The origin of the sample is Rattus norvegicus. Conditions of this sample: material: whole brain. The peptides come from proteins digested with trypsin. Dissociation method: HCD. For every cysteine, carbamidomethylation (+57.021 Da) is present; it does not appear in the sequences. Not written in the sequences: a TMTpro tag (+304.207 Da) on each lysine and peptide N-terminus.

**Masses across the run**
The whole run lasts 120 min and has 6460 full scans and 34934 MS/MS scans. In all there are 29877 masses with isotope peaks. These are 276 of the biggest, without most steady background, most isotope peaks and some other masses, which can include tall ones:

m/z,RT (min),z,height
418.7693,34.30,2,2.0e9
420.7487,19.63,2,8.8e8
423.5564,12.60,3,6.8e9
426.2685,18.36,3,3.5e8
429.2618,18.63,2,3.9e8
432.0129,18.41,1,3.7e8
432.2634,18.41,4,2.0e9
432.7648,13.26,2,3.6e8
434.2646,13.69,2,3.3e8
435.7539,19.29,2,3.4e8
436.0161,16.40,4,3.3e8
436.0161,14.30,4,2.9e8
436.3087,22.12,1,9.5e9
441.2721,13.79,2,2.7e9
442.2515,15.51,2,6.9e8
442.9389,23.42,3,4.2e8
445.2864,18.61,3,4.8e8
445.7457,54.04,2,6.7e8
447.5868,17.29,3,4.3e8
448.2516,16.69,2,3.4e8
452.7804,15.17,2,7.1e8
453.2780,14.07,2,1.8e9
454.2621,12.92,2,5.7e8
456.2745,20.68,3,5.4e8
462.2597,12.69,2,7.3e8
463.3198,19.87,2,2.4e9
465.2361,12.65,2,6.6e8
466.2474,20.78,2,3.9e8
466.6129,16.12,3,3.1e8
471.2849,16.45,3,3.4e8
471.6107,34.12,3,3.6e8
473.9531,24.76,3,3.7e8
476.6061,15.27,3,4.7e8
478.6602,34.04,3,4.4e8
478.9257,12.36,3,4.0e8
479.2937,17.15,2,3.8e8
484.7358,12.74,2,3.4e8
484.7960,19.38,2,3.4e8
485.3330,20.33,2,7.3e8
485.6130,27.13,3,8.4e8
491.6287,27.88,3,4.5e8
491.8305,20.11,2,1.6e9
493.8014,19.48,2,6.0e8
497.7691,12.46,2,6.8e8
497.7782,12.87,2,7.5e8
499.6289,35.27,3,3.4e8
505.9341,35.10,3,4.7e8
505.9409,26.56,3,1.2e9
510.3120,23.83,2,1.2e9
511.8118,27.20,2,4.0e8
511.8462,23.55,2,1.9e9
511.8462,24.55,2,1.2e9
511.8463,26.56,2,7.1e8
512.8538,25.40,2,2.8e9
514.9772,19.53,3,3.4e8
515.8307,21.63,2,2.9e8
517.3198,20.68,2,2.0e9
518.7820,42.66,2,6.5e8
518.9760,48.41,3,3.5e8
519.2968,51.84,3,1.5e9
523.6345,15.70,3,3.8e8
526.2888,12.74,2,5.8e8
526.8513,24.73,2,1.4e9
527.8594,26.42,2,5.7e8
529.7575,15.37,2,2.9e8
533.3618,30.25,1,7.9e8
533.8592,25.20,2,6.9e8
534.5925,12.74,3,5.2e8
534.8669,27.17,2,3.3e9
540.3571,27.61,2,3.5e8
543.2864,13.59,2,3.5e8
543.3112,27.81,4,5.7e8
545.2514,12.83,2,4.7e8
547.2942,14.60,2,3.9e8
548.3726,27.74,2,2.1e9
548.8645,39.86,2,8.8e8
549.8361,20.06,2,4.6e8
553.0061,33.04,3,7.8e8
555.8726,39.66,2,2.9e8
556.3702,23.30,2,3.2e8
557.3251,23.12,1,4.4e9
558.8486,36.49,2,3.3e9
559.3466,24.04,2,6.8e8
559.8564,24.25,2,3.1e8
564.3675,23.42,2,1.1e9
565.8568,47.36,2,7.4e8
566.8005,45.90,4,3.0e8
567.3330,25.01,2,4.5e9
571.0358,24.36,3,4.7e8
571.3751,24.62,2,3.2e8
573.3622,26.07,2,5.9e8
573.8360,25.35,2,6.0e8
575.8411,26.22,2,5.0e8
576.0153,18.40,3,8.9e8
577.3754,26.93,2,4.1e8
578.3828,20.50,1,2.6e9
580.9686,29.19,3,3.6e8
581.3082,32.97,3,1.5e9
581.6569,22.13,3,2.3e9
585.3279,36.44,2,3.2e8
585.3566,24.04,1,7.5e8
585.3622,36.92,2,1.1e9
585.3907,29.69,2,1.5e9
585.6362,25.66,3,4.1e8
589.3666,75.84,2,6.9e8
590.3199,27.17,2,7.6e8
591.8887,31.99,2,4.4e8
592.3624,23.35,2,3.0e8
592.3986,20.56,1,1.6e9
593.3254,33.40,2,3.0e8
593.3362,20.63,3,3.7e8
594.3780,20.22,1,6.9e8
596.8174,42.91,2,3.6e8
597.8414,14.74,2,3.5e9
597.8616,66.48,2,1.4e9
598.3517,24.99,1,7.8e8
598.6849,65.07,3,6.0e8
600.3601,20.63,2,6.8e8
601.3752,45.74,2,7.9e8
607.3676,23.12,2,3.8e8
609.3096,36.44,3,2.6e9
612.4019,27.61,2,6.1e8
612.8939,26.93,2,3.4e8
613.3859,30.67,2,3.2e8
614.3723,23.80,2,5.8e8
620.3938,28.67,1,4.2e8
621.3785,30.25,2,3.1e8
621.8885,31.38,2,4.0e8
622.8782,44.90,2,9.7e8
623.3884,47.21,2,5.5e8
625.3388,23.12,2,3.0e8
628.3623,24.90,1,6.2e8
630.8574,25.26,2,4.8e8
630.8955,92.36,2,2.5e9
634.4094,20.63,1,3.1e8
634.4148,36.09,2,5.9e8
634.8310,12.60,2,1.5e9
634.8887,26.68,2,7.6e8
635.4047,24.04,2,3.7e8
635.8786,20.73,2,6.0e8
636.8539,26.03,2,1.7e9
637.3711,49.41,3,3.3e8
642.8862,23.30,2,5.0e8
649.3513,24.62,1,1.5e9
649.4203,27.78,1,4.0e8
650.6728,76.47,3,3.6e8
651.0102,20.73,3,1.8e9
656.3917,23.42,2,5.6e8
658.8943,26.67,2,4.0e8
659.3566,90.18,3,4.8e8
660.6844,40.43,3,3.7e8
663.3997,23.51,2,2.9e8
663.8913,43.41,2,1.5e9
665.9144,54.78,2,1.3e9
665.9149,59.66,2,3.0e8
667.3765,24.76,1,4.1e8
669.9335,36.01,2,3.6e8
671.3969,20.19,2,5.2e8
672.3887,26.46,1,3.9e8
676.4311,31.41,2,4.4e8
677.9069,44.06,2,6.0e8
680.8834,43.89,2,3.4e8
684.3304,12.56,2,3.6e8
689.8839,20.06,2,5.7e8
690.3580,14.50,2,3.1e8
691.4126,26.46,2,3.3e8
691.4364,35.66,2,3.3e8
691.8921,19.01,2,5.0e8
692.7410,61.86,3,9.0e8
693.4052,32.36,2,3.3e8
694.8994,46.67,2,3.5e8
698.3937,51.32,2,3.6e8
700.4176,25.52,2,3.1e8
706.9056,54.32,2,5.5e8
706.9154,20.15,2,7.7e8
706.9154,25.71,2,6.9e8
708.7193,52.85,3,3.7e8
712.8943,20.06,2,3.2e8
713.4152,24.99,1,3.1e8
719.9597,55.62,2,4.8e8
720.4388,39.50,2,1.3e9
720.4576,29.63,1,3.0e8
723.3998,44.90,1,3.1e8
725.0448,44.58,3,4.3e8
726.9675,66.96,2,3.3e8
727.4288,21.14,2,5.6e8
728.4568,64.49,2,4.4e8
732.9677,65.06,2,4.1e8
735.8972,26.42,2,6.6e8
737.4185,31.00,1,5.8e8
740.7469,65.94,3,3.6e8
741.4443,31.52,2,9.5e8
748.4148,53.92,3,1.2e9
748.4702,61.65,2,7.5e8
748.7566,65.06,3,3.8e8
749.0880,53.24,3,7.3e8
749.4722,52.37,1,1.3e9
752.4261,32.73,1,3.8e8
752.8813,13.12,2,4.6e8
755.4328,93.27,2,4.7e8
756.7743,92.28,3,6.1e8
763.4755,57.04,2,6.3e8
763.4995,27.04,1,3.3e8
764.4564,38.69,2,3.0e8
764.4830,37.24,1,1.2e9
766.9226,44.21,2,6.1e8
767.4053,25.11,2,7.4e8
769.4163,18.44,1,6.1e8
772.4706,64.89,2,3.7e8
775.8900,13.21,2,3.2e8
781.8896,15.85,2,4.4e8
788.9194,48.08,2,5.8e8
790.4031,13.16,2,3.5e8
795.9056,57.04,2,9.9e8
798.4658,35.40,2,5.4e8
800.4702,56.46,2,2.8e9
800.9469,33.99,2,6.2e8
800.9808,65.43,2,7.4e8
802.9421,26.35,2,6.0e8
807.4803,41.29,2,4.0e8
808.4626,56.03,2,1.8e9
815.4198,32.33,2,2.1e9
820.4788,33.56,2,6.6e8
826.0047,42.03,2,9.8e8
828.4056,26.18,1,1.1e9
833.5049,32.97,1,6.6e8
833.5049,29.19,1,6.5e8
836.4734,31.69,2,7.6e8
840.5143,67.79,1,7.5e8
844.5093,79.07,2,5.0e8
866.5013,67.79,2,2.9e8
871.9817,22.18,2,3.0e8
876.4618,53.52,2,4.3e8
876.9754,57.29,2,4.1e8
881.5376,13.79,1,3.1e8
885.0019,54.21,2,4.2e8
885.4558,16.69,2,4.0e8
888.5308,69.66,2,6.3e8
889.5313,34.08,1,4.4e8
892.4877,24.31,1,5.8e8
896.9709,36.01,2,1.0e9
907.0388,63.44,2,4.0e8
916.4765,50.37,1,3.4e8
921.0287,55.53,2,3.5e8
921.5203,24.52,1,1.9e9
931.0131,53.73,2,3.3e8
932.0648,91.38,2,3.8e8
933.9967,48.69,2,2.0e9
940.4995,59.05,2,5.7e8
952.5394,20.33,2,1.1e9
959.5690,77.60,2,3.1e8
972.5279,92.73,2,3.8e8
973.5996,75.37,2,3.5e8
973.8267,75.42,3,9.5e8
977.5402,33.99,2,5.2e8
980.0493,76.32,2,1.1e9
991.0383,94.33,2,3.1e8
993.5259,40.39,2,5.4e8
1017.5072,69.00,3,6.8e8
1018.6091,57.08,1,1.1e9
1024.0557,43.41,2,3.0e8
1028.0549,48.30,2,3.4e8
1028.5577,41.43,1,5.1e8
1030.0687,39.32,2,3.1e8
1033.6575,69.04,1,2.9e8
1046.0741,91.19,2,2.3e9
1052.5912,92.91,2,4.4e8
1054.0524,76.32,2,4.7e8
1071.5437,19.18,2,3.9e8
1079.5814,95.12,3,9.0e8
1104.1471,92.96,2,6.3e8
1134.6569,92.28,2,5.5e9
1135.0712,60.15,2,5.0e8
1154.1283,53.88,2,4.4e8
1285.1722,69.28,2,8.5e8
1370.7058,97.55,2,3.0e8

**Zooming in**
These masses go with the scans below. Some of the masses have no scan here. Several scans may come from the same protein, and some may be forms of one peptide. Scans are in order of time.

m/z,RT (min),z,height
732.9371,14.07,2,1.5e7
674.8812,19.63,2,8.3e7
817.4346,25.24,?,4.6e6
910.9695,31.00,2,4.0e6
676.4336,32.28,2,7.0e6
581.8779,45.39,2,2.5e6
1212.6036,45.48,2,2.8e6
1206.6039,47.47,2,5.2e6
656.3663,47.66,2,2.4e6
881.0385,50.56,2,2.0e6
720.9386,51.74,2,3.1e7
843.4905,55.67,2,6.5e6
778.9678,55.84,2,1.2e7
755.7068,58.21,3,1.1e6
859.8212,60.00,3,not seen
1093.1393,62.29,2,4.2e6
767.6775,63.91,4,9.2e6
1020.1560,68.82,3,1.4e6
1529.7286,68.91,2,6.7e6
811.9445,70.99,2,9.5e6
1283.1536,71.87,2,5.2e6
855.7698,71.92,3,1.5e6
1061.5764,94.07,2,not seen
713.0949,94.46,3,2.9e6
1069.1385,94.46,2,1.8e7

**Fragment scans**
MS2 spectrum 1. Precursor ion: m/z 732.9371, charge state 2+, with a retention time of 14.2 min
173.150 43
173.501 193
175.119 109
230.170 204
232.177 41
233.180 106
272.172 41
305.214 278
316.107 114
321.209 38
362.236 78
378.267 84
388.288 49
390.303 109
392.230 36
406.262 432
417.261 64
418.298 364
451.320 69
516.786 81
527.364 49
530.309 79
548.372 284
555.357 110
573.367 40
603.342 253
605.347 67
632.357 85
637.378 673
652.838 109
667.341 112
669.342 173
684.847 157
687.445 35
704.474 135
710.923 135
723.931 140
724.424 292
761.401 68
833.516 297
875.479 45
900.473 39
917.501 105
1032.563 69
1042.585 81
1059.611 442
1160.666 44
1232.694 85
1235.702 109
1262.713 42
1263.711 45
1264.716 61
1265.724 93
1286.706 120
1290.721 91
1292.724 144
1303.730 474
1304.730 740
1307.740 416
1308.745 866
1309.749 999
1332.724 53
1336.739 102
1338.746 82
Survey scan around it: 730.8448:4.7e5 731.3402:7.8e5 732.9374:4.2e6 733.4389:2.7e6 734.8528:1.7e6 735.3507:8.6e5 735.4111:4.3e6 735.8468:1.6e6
Fragment ions: [(305.214, "intact tag"), (378.267, "a1"), (406.262, "b1"), (417.261, "y4++"), (451.320, "y1"), (530.309, "y6++"), (548.372, "y2"), (632.357, "b3"), (687.445, "y3-NH3"), (704.474, "y3"), (723.931, "p-H2O++"), (724.424, "p-NH3++"), (761.401, "b4"), (833.516, "y4"), (900.473, "b5-NH3"), (917.501, "b5"), (1042.585, "y6-NH3"), (1059.611, "y6")]
Peptide candidates:
1) TPEERPK [good]

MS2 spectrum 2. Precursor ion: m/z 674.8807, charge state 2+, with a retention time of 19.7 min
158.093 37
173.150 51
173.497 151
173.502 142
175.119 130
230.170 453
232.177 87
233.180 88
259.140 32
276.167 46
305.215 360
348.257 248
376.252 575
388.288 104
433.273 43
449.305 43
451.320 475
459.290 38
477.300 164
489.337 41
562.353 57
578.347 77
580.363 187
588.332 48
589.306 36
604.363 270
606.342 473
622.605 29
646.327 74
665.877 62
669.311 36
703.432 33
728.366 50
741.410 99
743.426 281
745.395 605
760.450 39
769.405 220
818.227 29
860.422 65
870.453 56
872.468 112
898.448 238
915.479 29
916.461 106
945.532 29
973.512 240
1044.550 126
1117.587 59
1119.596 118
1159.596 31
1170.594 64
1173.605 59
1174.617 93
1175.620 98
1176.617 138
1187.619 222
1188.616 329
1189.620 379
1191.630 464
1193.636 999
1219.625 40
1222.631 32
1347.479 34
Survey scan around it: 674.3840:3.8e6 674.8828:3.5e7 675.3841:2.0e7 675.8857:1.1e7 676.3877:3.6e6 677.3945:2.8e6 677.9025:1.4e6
Fragment ions: [(158.093, "y1-NH3"), (175.119, "y1"), (259.140, "y2-NH3"), (276.167, "y2"), (305.215, "intact tag"), (348.257, "a1"), (376.252, "b1"), (489.337, "b2"), (589.306, "y5"), (604.363, "b3"), (646.327, "y6"), (665.877, "p-H2O++"), (703.432, "b4"), (728.366, "y7-NH3"), (745.395, "y7"), (760.450, "b5"), (860.422, "y8"), (945.532, "b7"), (973.512, "y9")]
Peptide candidates:
1) AIDVGQGQTR [firm]

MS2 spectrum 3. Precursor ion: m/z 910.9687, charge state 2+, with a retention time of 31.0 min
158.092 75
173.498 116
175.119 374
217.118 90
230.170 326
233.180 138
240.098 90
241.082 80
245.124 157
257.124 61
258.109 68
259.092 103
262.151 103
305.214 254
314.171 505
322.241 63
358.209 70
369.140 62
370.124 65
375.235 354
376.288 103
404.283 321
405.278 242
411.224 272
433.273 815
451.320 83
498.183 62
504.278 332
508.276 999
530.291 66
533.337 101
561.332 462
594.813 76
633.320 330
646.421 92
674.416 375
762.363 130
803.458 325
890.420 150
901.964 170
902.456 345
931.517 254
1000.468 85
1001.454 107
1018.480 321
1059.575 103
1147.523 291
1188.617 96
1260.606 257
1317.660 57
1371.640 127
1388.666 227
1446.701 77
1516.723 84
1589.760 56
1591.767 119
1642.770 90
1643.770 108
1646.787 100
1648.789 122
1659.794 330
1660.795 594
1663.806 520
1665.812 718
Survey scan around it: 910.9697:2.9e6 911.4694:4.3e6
Fragment ions: [(158.092, "y1-NH3"), (175.119, "y1"), (240.098, "internal-EQ-H2O"), (241.082, "internal-EE-H2O"), (245.124, "y2-NH3"), (257.124, "internal-QQ"), (258.109, "internal-EQ"), (259.092, "internal-EE"), (262.151, "y2"), (305.214, "intact tag"), (358.209, "y3-NH3"), (375.235, "y3"), (405.278, "a1"), (433.273, "b1"), (504.278, "y4"), (533.337, "a2"), (561.332, "b2"), (633.320, "y5"), (646.421, "a3"), (674.416, "b3"), (762.363, "y6"), (803.458, "b4"), (890.420, "y7"), (901.964, "p-H2O++"), (902.456, "p-NH3++"), (931.517, "b5"), (1000.468, "y8-H2O"), (1001.454, "y8-NH3"), (1018.480, "y8"), (1059.575, "b6"), (1147.523, "y9"), (1188.617, "b7"), (1260.606, "y10"), (1317.660, "b8"), (1371.640, "y11-NH3"), (1388.666, "y11"), (1446.701, "b9")]
Peptide candidates:
1) QQLEQQEEELSR [firm]

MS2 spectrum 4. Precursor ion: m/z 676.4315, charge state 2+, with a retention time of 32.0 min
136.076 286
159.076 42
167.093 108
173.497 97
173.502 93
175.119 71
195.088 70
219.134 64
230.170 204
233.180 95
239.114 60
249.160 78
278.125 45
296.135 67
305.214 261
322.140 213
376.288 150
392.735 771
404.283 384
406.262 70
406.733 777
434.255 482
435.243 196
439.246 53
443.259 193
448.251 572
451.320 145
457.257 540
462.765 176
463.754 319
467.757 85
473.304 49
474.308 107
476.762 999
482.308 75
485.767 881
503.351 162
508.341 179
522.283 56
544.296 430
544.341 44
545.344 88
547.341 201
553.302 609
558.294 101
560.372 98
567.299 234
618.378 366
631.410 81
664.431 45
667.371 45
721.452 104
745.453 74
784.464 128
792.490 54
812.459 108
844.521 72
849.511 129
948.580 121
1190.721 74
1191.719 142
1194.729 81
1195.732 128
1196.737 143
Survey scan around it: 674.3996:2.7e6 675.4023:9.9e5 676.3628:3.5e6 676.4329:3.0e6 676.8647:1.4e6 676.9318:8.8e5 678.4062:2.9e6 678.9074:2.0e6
Fragment ions: [(305.214, "intact tag"), (376.288, "a1"), (404.283, "b1"), (451.320, "y1"), (503.351, "b2"), (508.341, "y2"), (560.372, "b3"), (631.410, "b4"), (664.431, "y4"), (721.452, "y5"), (745.453, "b6"), (792.490, "y6"), (844.521, "b7"), (849.511, "y7"), (948.580, "y8")]
Peptide candidates:
1) VVGAGGVGK [good]

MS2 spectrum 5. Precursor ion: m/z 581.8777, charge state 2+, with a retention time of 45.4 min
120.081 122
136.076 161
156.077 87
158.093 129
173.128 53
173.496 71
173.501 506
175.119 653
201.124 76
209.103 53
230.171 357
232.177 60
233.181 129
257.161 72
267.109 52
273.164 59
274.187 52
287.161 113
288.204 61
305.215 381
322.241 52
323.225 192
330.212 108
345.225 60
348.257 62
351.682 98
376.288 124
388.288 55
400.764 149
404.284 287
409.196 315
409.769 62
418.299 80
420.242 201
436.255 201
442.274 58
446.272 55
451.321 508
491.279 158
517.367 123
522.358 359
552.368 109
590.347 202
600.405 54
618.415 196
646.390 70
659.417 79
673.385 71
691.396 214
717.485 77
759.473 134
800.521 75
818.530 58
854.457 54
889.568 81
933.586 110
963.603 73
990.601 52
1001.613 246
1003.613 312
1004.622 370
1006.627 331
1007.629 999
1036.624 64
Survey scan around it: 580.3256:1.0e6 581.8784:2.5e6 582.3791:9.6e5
Fragment ions: [(158.093, "y1-NH3"), (175.119, "y1"), (257.161, "y2-NH3"), (274.187, "y2"), (305.215, "intact tag"), (345.225, "y3"), (376.288, "a1"), (404.284, "b1"), (446.272, "y4"), (517.367, "b2"), (600.405, "b3-H2O"), (618.415, "b3"), (646.390, "y6"), (717.485, "b4"), (759.473, "y7"), (800.521, "b5-H2O"), (818.530, "b5"), (889.568, "b6")]
Peptide candidates:
1) VLTVTAVR [firm]

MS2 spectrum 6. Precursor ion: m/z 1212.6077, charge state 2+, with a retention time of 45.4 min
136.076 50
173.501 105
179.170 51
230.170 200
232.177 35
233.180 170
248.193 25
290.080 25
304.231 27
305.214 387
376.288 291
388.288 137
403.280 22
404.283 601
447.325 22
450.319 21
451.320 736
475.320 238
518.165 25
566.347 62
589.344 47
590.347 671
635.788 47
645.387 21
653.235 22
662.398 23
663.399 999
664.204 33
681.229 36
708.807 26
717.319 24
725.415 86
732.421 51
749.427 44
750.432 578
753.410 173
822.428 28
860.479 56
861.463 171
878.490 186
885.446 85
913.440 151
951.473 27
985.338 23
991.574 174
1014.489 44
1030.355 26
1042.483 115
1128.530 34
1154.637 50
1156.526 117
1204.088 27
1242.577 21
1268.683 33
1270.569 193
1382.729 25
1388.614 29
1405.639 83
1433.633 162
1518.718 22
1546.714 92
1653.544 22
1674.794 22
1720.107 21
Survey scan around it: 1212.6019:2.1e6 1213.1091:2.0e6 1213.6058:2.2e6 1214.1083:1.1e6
Fragment ions: [(136.076, "imm Y"), (290.080, "internal-CE"), (305.214, "intact tag"), (376.288, "a1"), (404.283, "b1"), (447.325, "a2"), (451.320, "y1"), (475.320, "b2"), (518.165, "internal-CENN"), (566.347, "y2"), (590.347, "b3"), (645.387, "y3-H2O"), (663.399, "y3"), (725.415, "a4"), (732.421, "y4-H2O"), (750.432, "y4"), (753.410, "b4"), (860.479, "y5-H2O"), (861.463, "y5-NH3"), (878.490, "y5"), (885.446, "a5"), (913.440, "b5"), (991.574, "y6"), (1014.489, "a6"), (1042.483, "b6"), (1128.530, "a7"), (1154.637, "y7"), (1156.526, "b7"), (1204.088, "p-NH3++"), (1242.577, "a8"), (1268.683, "y8"), (1270.569, "b8"), (1382.729, "y9"), (1405.639, "a9"), (1433.633, "b9"), (1518.718, "a10"), (1546.714, "b10")]
Peptide candidates:
1) VADYCENNYIQSPDK [firm]

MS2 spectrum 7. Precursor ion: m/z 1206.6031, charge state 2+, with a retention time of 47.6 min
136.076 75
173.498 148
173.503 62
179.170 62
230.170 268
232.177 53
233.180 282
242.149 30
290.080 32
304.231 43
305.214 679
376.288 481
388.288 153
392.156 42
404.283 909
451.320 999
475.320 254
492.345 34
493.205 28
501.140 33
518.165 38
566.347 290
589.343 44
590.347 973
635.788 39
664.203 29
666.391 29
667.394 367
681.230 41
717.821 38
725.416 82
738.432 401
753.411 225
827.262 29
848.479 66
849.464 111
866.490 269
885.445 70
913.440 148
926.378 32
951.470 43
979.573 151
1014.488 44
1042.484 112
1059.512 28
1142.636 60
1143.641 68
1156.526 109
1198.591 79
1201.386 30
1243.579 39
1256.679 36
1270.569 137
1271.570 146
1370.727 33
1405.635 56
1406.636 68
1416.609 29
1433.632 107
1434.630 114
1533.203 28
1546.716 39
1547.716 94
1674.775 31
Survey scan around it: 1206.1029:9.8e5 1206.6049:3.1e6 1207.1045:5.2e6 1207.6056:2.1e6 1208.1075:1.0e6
Fragment ions: [(136.076, "imm Y"), (242.149, "internal-IQ"), (290.080, "internal-CE"), (305.214, "intact tag"), (376.288, "a1"), (392.156, "internal-NNY"), (404.283, "b1"), (451.320, "y1"), (475.320, "b2"), (518.165, "internal-CENN"), (566.347, "y2"), (590.347, "b3"), (667.394, "y3"), (725.416, "a4"), (738.432, "y4"), (753.411, "b4"), (848.479, "y5-H2O"), (849.464, "y5-NH3"), (866.490, "y5"), (885.445, "a5"), (913.440, "b5"), (979.573, "y6"), (1014.488, "a6"), (1042.484, "b6"), (1142.636, "y7"), (1143.641, "y7 isotope"), (1156.526, "b7"), (1256.679, "y8"), (1270.569, "b8"), (1271.570, "b8 isotope"), (1370.727, "y9"), (1405.635, "a9"), (1406.636, "a9 isotope"), (1416.609, "b9-NH3"), (1433.632, "b9"), (1434.630, "b9 isotope"), (1546.716, "b10"), (1674.775, "b11")]
Peptide candidates:
1) VADYCENNYIQATDK [firm]

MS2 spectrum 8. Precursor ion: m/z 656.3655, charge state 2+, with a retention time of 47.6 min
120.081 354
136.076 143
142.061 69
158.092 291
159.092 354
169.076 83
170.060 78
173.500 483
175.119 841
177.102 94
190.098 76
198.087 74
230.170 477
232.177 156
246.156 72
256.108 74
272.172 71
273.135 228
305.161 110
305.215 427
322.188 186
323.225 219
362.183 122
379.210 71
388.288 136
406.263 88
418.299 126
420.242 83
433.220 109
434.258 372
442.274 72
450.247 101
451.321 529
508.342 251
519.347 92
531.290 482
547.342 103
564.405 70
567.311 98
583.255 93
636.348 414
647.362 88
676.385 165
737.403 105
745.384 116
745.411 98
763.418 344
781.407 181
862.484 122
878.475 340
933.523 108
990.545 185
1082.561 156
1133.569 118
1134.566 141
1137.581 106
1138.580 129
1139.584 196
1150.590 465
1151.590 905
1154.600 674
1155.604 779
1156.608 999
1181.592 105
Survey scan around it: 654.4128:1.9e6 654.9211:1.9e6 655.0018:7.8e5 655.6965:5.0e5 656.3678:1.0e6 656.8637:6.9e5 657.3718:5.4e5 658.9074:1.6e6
Fragment ions: [(120.081, "imm F"), (158.092, "y1-NH3"), (175.119, "y1"), (305.161, "y2-NH3"), (305.215, "intact tag"), (322.188, "y2"), (362.183, "y3-NH3"), (379.210, "y3"), (406.263, "a1"), (433.220, "y4-NH3"), (434.258, "b1"), (450.247, "y4"), (519.347, "a2"), (547.342, "b2"), (636.348, "y6"), (647.362, "p-H2O++"), (676.385, "b3"), (745.411, "b4-H2O"), (763.418, "b4"), (862.484, "b5"), (878.475, "y8"), (933.523, "b6"), (990.545, "b7")]
Peptide candidates:
1) ELESVAGFR [firm]

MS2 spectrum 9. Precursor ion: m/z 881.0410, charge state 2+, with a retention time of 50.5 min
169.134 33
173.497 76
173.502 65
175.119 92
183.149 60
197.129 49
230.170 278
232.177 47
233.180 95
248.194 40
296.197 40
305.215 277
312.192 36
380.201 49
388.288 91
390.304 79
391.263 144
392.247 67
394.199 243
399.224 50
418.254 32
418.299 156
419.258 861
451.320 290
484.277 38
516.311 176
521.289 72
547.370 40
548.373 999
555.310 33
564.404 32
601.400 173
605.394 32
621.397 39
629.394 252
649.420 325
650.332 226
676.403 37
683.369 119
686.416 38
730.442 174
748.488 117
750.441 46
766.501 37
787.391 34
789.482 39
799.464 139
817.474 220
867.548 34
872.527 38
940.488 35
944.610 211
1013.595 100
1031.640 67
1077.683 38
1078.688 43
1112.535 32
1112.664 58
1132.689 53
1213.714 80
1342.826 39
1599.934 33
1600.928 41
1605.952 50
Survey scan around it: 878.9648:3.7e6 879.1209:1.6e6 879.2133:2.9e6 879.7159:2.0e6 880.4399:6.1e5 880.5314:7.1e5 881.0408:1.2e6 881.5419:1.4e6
Fragment ions: [(169.134, "internal-PV-CO"), (197.129, "internal-PV"), (296.197, "internal-PVV"), (305.215, "intact tag"), (312.192, "internal-PIT"), (391.263, "a1"), (399.224, "internal-PITS"), (419.258, "b1"), (451.320, "y1"), (516.311, "b2"), (548.373, "y2"), (601.400, "a3"), (629.394, "b3"), (649.420, "y3"), (730.442, "b4"), (748.488, "y4"), (789.482, "a5"), (799.464, "b5-H2O"), (817.474, "b5"), (872.527, "p-NH3++"), (944.610, "y6"), (1013.595, "b7"), (1031.640, "y7"), (1112.664, "b8"), (1132.689, "y8"), (1213.714, "b9"), (1342.826, "y10")]
Peptide candidates:
1) NPITSPVVTPK [firm]
Likely interfering peptide: TDEHVIDQGDDGDNFYVIER (3+, m/z 881.08): y1 175.119, b2 521.289, b3 650.332, b4 787.391, y7 940.488, y9 1112.535

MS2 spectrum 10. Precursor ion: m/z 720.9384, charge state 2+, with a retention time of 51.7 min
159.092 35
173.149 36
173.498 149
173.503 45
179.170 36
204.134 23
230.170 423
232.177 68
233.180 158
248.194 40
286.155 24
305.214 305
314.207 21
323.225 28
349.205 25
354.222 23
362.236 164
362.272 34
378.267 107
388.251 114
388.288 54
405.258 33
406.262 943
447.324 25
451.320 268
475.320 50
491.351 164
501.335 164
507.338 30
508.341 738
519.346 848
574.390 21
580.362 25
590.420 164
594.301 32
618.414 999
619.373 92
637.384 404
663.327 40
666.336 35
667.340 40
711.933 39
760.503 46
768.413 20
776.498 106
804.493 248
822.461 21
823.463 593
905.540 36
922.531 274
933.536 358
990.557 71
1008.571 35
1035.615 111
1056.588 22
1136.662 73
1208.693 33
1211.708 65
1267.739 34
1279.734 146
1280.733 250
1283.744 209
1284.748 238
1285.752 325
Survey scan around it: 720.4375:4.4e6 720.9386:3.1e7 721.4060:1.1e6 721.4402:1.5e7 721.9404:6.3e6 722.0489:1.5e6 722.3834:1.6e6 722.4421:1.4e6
Fragment ions: [(159.092, "imm W"), (286.155, "internal-VW"), (305.214, "intact tag"), (378.267, "a1"), (406.262, "b1"), (451.320, "y1"), (491.351, "a2"), (501.335, "b2-H2O"), (508.341, "y2"), (519.346, "b2"), (590.420, "a3"), (618.414, "b3"), (619.373, "y3-H2O"), (637.384, "y3"), (711.933, "p-H2O++"), (776.498, "a4"), (804.493, "b4"), (823.463, "y4"), (905.540, "a5"), (922.531, "y5"), (933.536, "b5"), (990.557, "b6"), (1035.615, "y6")]
Peptide candidates:
1) TIVWEGK [firm]

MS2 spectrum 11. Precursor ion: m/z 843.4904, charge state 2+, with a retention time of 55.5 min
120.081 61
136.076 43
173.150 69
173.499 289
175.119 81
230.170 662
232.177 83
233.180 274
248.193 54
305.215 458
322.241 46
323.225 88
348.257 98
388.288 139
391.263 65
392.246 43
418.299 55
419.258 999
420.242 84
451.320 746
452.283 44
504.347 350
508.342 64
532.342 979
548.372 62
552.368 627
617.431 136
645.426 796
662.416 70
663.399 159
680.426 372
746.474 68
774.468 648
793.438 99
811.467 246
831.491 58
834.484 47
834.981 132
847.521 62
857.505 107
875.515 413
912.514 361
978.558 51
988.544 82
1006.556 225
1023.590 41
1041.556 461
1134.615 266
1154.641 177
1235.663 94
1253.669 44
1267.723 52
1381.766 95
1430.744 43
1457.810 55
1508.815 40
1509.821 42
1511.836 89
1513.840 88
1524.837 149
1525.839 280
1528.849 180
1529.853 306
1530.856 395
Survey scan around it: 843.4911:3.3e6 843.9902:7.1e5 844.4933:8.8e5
Fragment ions: [(305.215, "intact tag"), (391.263, "a1"), (419.258, "b1"), (451.320, "y1"), (504.347, "a2"), (532.342, "b2"), (552.368, "y2"), (617.431, "a3"), (645.426, "b3"), (662.416, "y3-H2O"), (663.399, "y3-NH3"), (680.426, "y3"), (746.474, "a4"), (774.468, "b4"), (811.467, "y4"), (834.484, "p-H2O++"), (834.981, "p-NH3++"), (847.521, "a5"), (857.505, "b5-H2O"), (875.515, "b5"), (912.514, "y5"), (978.558, "a6"), (988.544, "b6-H2O"), (1006.556, "b6"), (1041.556, "y6"), (1134.615, "b7"), (1154.641, "y7"), (1235.663, "b8"), (1267.723, "y8")]
Peptide candidates:
1) NLIETMQTK [firm]

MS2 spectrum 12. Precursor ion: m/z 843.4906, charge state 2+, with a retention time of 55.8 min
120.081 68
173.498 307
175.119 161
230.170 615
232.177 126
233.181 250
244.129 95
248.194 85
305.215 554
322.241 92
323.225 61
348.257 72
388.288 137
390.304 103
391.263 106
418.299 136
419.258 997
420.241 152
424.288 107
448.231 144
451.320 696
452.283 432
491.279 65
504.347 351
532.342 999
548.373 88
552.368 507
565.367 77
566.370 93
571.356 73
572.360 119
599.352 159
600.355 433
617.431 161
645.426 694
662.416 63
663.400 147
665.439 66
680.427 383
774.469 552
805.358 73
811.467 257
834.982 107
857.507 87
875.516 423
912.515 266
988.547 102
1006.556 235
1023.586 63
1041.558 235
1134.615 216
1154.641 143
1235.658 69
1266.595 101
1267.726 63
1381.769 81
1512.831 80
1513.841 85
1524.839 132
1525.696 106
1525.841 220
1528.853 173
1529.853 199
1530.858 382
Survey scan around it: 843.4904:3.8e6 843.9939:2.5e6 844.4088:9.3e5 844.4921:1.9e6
The same precursor as scan 11 and at about the same time. Shared peaks include that scan's y1, y2, y3, y4, y5, y6, y7 and y8.
Fragment ions: [(305.215, "intact tag"), (391.263, "a1"), (419.258, "b1"), (451.320, "y1"), (504.347, "a2"), (532.342, "b2"), (552.368, "y2"), (617.431, "a3"), (645.426, "b3"), (662.416, "y3-H2O"), (663.400, "y3-NH3"), (680.427, "y3"), (774.469, "b4"), (811.467, "y4"), (834.982, "p-NH3++"), (857.507, "b5-H2O"), (875.516, "b5"), (912.515, "y5"), (988.547, "b6-H2O"), (1006.556, "b6"), (1041.558, "y6"), (1134.615, "b7"), (1154.641, "y7"), (1235.658, "b8"), (1267.726, "y8")]
Peptide candidates:
1) NLIETMQTK [firm]

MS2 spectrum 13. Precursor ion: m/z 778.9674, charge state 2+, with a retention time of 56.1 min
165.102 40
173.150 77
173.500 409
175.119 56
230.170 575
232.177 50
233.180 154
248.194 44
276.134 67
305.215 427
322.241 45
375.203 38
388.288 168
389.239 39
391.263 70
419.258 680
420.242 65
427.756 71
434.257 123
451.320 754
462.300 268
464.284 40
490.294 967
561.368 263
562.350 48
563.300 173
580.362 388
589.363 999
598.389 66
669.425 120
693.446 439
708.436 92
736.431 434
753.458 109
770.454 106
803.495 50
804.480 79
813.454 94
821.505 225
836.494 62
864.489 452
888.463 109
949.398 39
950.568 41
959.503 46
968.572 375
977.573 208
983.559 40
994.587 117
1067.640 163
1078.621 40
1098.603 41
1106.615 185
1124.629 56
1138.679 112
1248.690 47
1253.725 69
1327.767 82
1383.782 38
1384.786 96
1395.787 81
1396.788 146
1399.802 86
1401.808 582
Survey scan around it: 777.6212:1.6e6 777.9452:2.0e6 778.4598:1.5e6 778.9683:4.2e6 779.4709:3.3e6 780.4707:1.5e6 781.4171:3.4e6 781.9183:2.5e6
Fragment ions: [(276.134, "internal-FQ"), (305.215, "intact tag"), (375.203, "internal-VFQ"), (391.263, "a1"), (419.258, "b1"), (451.320, "y1"), (462.300, "a2"), (490.294, "b2"), (561.368, "a3"), (562.350, "y2-H2O"), (580.362, "y2"), (589.363, "b3"), (693.446, "y3"), (708.436, "a4"), (736.431, "b4"), (770.454, "p-NH3++"), (803.495, "y4-H2O"), (804.480, "y4-NH3"), (821.505, "y4"), (836.494, "a5"), (864.489, "b5"), (950.568, "y5-H2O"), (968.572, "y5"), (977.573, "b6"), (1067.640, "y6"), (1078.621, "a7"), (1106.615, "b7"), (1138.679, "y7")]
Peptide candidates:
1) NAVFQLEK [firm]

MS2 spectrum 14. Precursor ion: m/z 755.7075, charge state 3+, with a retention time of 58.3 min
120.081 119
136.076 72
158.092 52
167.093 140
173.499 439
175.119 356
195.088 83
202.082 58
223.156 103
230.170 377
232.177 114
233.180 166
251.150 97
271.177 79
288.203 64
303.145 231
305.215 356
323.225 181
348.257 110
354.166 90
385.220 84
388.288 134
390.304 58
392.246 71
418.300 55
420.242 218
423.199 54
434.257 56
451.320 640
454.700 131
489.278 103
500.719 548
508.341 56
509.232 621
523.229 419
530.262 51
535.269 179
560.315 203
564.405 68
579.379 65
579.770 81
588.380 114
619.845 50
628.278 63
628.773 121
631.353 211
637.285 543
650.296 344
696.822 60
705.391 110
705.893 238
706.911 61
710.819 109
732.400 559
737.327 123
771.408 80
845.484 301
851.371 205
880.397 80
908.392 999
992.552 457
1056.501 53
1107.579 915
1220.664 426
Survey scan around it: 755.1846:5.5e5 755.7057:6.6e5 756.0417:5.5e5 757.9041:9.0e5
Fragment ions: [(120.081, "imm F"), (158.092, "y1-NH3"), (167.093, "internal-GH-CO"), (175.119, "y1"), (195.088, "internal-GH"), (202.082, "internal-SN"), (223.156, "internal-HI-CO"), (251.150, "internal-HI"), (271.177, "y2-NH3"), (288.203, "y2"), (305.215, "intact tag"), (385.220, "y3-NH3"), (392.246, "a1"), (420.242, "b1"), (423.199, "internal-GHID"), (489.278, "y4"), (523.229, "b7++"), (535.269, "b2"), (560.315, "y5"), (579.770, "b8++"), (628.278, "b9-H2O++"), (628.773, "b9-NH3++"), (631.353, "y6"), (637.285, "b9++"), (650.296, "b3"), (710.819, "b10++"), (732.400, "y7"), (737.327, "b4"), (845.484, "y8"), (851.371, "b5"), (880.397, "a6"), (908.392, "b6"), (992.552, "y9"), (1107.579, "y10"), (1220.664, "y11")]
Peptide candidates:
1) DDDSNGHIDFITAASNLR [firm]

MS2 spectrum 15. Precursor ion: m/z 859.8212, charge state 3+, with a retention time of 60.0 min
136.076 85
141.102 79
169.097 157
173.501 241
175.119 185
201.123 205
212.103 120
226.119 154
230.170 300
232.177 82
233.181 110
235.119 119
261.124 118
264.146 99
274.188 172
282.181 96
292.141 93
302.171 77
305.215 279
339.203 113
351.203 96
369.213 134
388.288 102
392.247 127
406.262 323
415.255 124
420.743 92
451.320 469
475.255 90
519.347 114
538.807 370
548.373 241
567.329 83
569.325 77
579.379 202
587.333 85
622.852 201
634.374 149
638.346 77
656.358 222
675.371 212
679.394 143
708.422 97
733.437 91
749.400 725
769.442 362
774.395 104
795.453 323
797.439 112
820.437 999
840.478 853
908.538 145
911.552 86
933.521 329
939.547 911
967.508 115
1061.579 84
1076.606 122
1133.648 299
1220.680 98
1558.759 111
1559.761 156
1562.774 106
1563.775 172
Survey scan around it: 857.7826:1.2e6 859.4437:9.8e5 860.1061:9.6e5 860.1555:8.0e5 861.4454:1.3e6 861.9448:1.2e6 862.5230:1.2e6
Fragment ions: [(136.076, "imm Y"), (141.102, "internal-PA-CO"), (169.097, "internal-PA"), (201.123, "internal-SL"), (226.119, "internal-PQ"), (235.119, "internal-HP"), (282.181, "internal-PAL"), (305.215, "intact tag"), (339.203, "internal-PQL"), (369.213, "internal-PALS"), (406.262, "b1"), (451.320, "y1"), (538.807, "b7++"), (567.329, "y7++"), (569.325, "b2"), (579.379, "y2"), (587.333, "b8++"), (622.852, "b9++"), (638.346, "b3-H2O"), (656.358, "b3"), (679.394, "b10++"), (708.422, "y3"), (769.442, "b4"), (795.453, "y4"), (840.478, "b5"), (908.538, "y5"), (911.552, "a6"), (939.547, "b6"), (1076.606, "b7"), (1133.648, "y7"), (1220.680, "y8")]
Peptide candidates:
1) TYSLAVHPALSPQLSEQK [firm]

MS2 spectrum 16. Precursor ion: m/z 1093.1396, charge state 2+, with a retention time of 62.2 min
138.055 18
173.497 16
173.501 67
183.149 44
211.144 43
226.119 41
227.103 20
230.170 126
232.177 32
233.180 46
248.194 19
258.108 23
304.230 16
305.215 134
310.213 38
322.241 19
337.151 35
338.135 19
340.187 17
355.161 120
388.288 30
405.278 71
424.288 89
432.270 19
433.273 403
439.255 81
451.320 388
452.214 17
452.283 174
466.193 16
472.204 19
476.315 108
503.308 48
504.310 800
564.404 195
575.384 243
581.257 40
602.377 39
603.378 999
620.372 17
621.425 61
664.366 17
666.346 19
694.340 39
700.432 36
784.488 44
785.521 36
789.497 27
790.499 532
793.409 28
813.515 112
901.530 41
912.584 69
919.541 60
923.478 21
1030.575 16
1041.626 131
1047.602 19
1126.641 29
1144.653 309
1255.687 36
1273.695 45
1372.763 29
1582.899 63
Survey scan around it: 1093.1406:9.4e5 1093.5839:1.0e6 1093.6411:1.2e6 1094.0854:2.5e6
Fragment ions: [(183.149, "internal-PI-CO"), (211.144, "internal-PI"), (226.119, "internal-PQ"), (227.103, "internal-EP"), (258.108, "internal-QE"), (305.215, "intact tag"), (310.213, "internal-VPI"), (337.151, "internal-EPQ-H2O"), (340.187, "internal-PEI"), (355.161, "internal-EPQ"), (405.278, "a1"), (433.273, "b1"), (439.255, "internal-PIVE"), (451.320, "y1"), (452.214, "internal-PQEP"), (476.315, "a2"), (504.310, "b2"), (564.404, "y2"), (575.384, "a3"), (581.257, "internal-PQEPE"), (603.378, "b3"), (664.366, "internal-PIVEPQ"), (694.340, "internal-PQEPEI"), (700.432, "b4"), (785.521, "a5"), (790.499, "y4"), (813.515, "b5"), (901.530, "y5-H2O"), (912.584, "b6"), (919.541, "y5"), (1030.575, "y6-NH3"), (1041.626, "b7"), (1047.602, "y6"), (1126.641, "y7-H2O"), (1144.653, "y7"), (1255.687, "y8-H2O"), (1273.695, "y8"), (1372.763, "y9"), (1582.899, "y11")]
Peptide candidates:
1) QAVPIVEPQEPEIK [firm]

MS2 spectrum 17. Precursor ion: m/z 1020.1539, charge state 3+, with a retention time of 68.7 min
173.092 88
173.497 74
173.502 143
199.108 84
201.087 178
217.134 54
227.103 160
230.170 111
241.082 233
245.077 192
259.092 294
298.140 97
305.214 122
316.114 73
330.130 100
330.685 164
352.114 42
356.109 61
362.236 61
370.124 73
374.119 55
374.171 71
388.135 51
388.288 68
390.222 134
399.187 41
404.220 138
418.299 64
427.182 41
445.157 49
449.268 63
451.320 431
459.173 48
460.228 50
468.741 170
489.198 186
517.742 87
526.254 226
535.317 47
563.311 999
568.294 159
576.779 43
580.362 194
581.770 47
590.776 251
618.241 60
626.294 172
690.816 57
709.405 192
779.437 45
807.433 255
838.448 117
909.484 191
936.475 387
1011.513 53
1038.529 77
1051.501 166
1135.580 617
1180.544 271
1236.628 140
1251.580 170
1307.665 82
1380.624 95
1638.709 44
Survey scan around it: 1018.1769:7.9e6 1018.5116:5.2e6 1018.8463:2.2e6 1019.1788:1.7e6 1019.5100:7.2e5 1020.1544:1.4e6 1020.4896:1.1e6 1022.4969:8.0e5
Fragment ions: [(173.092, "internal-AT"), (199.108, "internal-TP"), (201.087, "internal-EA"), (227.103, "internal-PE"), (241.082, "internal-EE-H2O"), (245.077, "internal-ED"), (259.092, "internal-EE"), (298.140, "internal-PEA"), (305.214, "intact tag"), (316.114, "internal-DEA"), (330.130, "internal-EAE"), (356.109, "internal-EDE-H2O"), (362.236, "b1"), (370.124, "internal-EEE-H2O"), (374.119, "internal-EDE"), (374.171, "internal-PFE"), (388.135, "internal-EEE"), (399.187, "internal-ATPE"), (427.182, "internal-PEAE"), (445.157, "internal-EDEA"), (449.268, "b2"), (451.320, "y1"), (459.173, "internal-EAEE"), (489.198, "internal-PFED"), (535.317, "a3"), (563.311, "b3"), (568.294, "y7++"), (580.362, "y2"), (618.241, "internal-PFEDE"), (709.405, "y3"), (779.437, "a5"), (807.433, "b5"), (838.448, "y4"), (909.484, "y5"), (936.475, "b6"), (1038.529, "y6"), (1051.501, "b7"), (1135.580, "y7"), (1180.544, "b8"), (1236.628, "y8"), (1251.580, "b9"), (1307.665, "y9"), (1380.624, "b10"), (1638.709, "b12")]
Peptide candidates:
1) GSNPFEDEAEEELATPEAEEEK [firm]

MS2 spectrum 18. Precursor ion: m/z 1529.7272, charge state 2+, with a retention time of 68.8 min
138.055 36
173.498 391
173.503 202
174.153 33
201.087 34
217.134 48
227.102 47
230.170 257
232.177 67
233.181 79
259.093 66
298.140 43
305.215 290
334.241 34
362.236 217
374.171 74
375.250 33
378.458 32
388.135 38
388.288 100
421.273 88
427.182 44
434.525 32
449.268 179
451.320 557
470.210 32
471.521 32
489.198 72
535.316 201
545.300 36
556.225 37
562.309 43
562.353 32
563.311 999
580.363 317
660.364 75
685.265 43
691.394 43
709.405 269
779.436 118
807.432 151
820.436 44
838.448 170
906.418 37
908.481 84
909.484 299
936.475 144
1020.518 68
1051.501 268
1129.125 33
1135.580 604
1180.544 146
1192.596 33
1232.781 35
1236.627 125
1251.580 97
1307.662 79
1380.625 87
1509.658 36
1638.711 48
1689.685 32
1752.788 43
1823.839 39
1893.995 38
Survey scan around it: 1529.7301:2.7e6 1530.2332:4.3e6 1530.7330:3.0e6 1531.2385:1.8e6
The same neutral mass as scan 17, at another charge and at about the same time. The peaks in common include that scan's y1, y2, y3, y4, y5, y7, y8 and y9.
Fragment ions: [(201.087, "internal-EA"), (227.102, "internal-PE"), (259.093, "internal-EE"), (298.140, "internal-PEA"), (305.215, "intact tag"), (334.241, "a1"), (362.236, "b1"), (374.171, "internal-PFE"), (388.135, "internal-EEE"), (421.273, "a2"), (427.182, "internal-PEAE"), (449.268, "b2"), (451.320, "y1"), (489.198, "internal-PFED"), (535.316, "a3"), (545.300, "b3-H2O"), (556.225, "internal-PEAEE"), (562.353, "y2-H2O"), (563.311, "b3"), (580.363, "y2"), (660.364, "b4"), (685.265, "internal-PEAEEE"), (691.394, "y3-H2O"), (709.405, "y3"), (779.436, "a5"), (807.432, "b5"), (820.436, "y4-H2O"), (838.448, "y4"), (908.481, "a6"), (909.484, "y5"), (936.475, "b6"), (1020.518, "y6-H2O"), (1051.501, "b7"), (1135.580, "y7"), (1180.544, "b8"), (1236.627, "y8"), (1251.580, "b9"), (1307.662, "y9"), (1380.625, "b10"), (1509.658, "b11"), (1638.711, "b12")]
Peptide candidates:
1) GSNPFEDEAEEELATPEAEEEK [firm]

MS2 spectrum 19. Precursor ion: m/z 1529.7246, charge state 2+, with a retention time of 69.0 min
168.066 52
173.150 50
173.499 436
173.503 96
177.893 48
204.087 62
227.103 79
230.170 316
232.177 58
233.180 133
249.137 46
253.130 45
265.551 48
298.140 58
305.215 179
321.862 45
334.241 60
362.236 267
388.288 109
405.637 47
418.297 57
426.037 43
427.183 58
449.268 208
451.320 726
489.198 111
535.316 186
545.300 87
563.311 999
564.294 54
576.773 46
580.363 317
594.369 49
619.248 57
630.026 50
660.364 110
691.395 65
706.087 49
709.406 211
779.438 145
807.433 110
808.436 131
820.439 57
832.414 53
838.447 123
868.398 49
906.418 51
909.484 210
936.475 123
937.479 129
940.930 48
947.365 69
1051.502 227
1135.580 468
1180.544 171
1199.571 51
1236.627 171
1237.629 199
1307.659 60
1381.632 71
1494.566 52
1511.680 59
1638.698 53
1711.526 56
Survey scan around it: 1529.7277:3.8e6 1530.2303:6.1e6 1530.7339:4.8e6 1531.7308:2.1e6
Same precursor as scan 18 and at about the same time. Recurring here: scan 18's y1, y2, y3, y4, y5, y7, y8 and y9.
Fragment ions: [(227.103, "internal-PE"), (298.140, "internal-PEA"), (305.215, "intact tag"), (334.241, "a1"), (362.236, "b1"), (427.183, "internal-PEAE"), (449.268, "b2"), (451.320, "y1"), (489.198, "internal-PFED"), (535.316, "a3"), (545.300, "b3-H2O"), (563.311, "b3"), (580.363, "y2"), (660.364, "b4"), (691.395, "y3-H2O"), (709.406, "y3"), (779.438, "a5"), (807.433, "b5"), (820.439, "y4-H2O"), (838.447, "y4"), (909.484, "y5"), (936.475, "b6"), (937.479, "b6 isotope"), (1051.502, "b7"), (1135.580, "y7"), (1180.544, "b8"), (1236.627, "y8"), (1237.629, "y8 isotope"), (1307.659, "y9"), (1638.698, "b12")]
Peptide candidates:
1) GSNPFEDEAEEELATPEAEEEK [firm]

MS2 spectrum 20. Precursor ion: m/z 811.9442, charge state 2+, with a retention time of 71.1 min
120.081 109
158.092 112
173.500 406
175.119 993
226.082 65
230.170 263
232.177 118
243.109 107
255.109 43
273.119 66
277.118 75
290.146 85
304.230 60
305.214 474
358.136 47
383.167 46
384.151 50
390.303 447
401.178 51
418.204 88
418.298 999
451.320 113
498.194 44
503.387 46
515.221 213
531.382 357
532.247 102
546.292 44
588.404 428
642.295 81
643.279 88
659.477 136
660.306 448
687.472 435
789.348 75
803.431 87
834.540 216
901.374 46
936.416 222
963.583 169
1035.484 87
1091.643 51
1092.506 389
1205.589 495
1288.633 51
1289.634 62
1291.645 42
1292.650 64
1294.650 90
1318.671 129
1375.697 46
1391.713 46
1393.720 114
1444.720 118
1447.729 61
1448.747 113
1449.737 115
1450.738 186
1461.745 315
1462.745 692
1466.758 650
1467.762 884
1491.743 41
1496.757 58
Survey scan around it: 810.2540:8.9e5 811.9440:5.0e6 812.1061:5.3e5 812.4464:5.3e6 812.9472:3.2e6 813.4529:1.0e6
Fragment ions: [(120.081, "imm F"), (158.092, "y1-NH3"), (175.119, "y1"), (243.109, "internal-QN"), (273.119, "y2-NH3"), (277.118, "internal-FE"), (290.146, "y2"), (305.214, "intact tag"), (358.136, "internal-NQD"), (390.303, "a1"), (401.178, "y3-NH3"), (418.204, "y3"), (418.298, "b1"), (503.387, "a2"), (515.221, "y4-NH3"), (531.382, "b2"), (532.247, "y4"), (588.404, "b3"), (642.295, "y5-H2O"), (643.279, "y5-NH3"), (659.477, "a4"), (660.306, "y5"), (687.472, "b4"), (789.348, "y6"), (803.431, "p-NH3++"), (834.540, "b5"), (936.416, "y7"), (963.583, "b6"), (1035.484, "y8"), (1091.643, "b7"), (1092.506, "y9"), (1205.589, "y10")]
Peptide candidates:
1) LLGVFEQNQDR [firm]

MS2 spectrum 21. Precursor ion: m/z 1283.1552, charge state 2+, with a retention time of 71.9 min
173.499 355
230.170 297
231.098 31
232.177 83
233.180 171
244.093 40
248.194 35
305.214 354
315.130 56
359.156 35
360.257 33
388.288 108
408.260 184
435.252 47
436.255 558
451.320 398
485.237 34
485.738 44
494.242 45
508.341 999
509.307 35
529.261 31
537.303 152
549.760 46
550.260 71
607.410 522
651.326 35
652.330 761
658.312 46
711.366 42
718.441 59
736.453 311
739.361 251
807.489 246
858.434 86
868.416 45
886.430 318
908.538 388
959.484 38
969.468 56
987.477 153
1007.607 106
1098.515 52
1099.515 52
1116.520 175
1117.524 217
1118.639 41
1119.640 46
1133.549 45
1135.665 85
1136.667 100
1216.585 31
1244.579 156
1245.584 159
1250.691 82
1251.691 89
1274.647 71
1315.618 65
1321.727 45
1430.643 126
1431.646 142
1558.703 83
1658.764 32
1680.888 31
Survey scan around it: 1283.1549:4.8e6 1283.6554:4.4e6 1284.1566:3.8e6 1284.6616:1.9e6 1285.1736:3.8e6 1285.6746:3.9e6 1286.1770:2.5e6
Fragment ions: [(231.098, "internal-TE"), (244.093, "internal-DQ"), (305.214, "intact tag"), (315.130, "internal-QAD"), (359.156, "internal-TEQ"), (408.260, "a1"), (436.255, "b1"), (451.320, "y1"), (508.341, "y2"), (509.307, "a2"), (537.303, "b2"), (607.410, "y3"), (652.330, "b3"), (711.366, "a4"), (718.441, "y4-H2O"), (736.453, "y4"), (739.361, "b4"), (807.489, "y5"), (858.434, "a5"), (868.416, "b5-H2O"), (886.430, "b5"), (908.538, "y6"), (959.484, "a6"), (969.468, "b6-H2O"), (987.477, "b6"), (1007.607, "y7"), (1098.515, "b7-H2O"), (1099.515, "b7-H2O isotope"), (1116.520, "b7"), (1117.524, "b7 isotope"), (1118.639, "y8-NH3"), (1119.640, "y8-NH3 isotope"), (1135.665, "y8"), (1136.667, "y8 isotope"), (1216.585, "a8"), (1244.579, "b8"), (1245.584, "b8 isotope"), (1250.691, "y9"), (1251.691, "y9 isotope"), (1274.647, "p-NH3++"), (1315.618, "b9"), (1321.727, "y10"), (1430.643, "b10"), (1431.646, "b10 isotope"), (1558.703, "b11")]
Peptide candidates:
1) MTDSFTEQADQVTAEVGK [firm]

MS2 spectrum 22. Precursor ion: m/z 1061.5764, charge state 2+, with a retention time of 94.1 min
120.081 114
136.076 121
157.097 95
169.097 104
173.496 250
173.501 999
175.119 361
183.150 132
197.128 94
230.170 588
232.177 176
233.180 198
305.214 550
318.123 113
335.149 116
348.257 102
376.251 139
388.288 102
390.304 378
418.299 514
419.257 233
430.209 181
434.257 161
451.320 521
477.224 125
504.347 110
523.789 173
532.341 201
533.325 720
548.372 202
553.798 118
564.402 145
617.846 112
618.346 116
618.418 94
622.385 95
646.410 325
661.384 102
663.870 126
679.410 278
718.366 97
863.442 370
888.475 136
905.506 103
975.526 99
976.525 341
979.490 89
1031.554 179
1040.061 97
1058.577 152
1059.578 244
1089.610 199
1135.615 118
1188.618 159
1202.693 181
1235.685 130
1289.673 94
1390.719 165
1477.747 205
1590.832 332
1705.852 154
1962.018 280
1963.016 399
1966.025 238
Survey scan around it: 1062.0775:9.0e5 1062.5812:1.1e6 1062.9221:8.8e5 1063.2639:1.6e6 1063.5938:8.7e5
Fragment ions: [(175.119, "y1"), (305.214, "intact tag"), (318.123, "y2-NH3"), (335.149, "y2"), (390.304, "a1"), (418.299, "b1"), (477.224, "y4"), (533.325, "b2"), (618.418, "a3"), (646.410, "b3"), (718.366, "y7"), (888.475, "y9"), (1058.577, "y11"), (1135.615, "b8")]
Peptide candidates:
1) LDLSTTEAVVAGIAAACR [firm]

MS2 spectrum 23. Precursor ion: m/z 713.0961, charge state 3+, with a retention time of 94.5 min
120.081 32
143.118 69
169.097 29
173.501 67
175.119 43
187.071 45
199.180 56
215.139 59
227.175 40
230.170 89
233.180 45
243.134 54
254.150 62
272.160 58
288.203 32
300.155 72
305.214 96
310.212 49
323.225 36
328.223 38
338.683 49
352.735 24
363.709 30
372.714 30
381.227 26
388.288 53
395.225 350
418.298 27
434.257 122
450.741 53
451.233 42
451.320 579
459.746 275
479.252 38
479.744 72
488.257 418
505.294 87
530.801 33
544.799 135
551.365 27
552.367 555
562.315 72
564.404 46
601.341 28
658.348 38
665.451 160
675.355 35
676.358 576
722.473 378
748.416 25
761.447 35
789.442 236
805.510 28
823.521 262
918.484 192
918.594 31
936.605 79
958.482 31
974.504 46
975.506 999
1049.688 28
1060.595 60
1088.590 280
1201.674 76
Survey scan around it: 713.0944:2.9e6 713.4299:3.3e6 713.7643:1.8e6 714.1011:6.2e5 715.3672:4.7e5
Fragment ions: [(187.071, "internal-EG"), (199.180, "internal-IL-CO"), (215.139, "internal-LT"), (227.175, "internal-IL"), (243.134, "internal-LE"), (254.150, "internal-LTG-H2O"), (272.160, "internal-LTG"), (300.155, "internal-LEG"), (305.214, "intact tag"), (310.212, "internal-LLT-H2O"), (328.223, "internal-LLT"), (352.735, "y4-H2O++"), (434.257, "b1"), (451.320, "y1"), (505.294, "b2"), (552.367, "y2"), (562.315, "b3"), (658.348, "b4-H2O"), (665.451, "y3"), (676.358, "b4"), (722.473, "y4"), (761.447, "a5"), (789.442, "b5"), (805.510, "y5-H2O"), (823.521, "y5"), (918.484, "b6"), (918.594, "y6-H2O"), (936.605, "y6"), (958.482, "b7-NH3"), (975.506, "b7"), (1049.688, "y7"), (1060.595, "a8"), (1088.590, "b8"), (1201.674, "b9")]
Peptide candidates:
1) EAGNLEGILLTGLTK [firm]

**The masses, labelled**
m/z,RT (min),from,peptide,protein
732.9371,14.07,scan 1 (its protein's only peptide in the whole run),TPEERPK,Apba2 (or a close relative) (rests on one peptide)
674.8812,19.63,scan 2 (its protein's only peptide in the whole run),AIDVGQGQTR,Fah (rests on one peptide)
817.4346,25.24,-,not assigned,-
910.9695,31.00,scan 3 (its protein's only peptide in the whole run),QQLEQQEEELSR,Kifc2 (rests on one peptide)
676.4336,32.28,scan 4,VVGAGGVGK,Kras (or a close relative)
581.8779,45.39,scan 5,VLTVTAVR,Gart
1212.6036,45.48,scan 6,VADYCENNYIQSPDK,a variant or close relative of Abi1
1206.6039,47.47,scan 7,VADYCENNYIQATDK,Abi1
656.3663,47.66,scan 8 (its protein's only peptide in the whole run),ELESVAGFR,Mtmr3 (rests on one peptide)
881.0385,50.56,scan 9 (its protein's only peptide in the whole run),NPITSPVVTPK,Hmgcr (rests on one peptide)
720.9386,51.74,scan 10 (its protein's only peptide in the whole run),TIVWEGK,Gmds (rests on one peptide)
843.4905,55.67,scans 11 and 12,NLIETMQTK,Gart
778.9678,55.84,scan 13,NAVFQLEK,Uba6
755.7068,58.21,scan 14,DDDSNGHIDFITAASNLR,Uba6
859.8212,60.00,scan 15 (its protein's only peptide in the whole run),TYSLAVHPALSPQLSEQK,Frmpd3 (rests on one peptide)
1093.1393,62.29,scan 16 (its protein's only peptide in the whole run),QAVPIVEPQEPEIK,Tcf20 (rests on one peptide)
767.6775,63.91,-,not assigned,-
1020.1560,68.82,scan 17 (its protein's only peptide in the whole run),GSNPFEDEAEEELATPEAEEEK,Exoc8 (rests on one peptide)
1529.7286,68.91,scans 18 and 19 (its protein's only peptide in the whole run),GSNPFEDEAEEELATPEAEEEK,Exoc8 (rests on one peptide)
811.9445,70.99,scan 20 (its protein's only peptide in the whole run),LLGVFEQNQDR,Nudt11 (rests on one peptide)
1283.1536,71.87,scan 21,MTDSFTEQADQVTAEVGK,Qdpr
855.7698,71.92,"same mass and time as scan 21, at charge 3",MTDSFTEQADQVTAEVGK,Qdpr
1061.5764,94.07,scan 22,LDLSTTEAVVAGIAAACR,Gart
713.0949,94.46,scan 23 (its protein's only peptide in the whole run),EAGNLEGILLTGLTK,Mios (rests on one peptide)
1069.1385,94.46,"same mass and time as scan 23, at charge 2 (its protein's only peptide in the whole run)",EAGNLEGILLTGLTK,Mios (rests on one peptide)

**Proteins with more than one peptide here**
- Scans 5, 11, 12 and 22: 3 peptides of Trifunctional purine biosynthetic protein adenosine-3 (Gart, A6JLG8). These scans cover residues 386-393, 543-560 and 780-788 of its 1010 residues.
- Scans 6 and 7: 2 peptides of Abl interactor 1 (Abi1, Q9QZM5) or of its close relatives.
- Scans 13 and 14: 2 peptides of Ubiquitin-like modifier activating enzyme 6 (Uba6, A0ABK0LTY5). These scans cover residues 1087-1094 and 1116-1133 of its 1317 residues.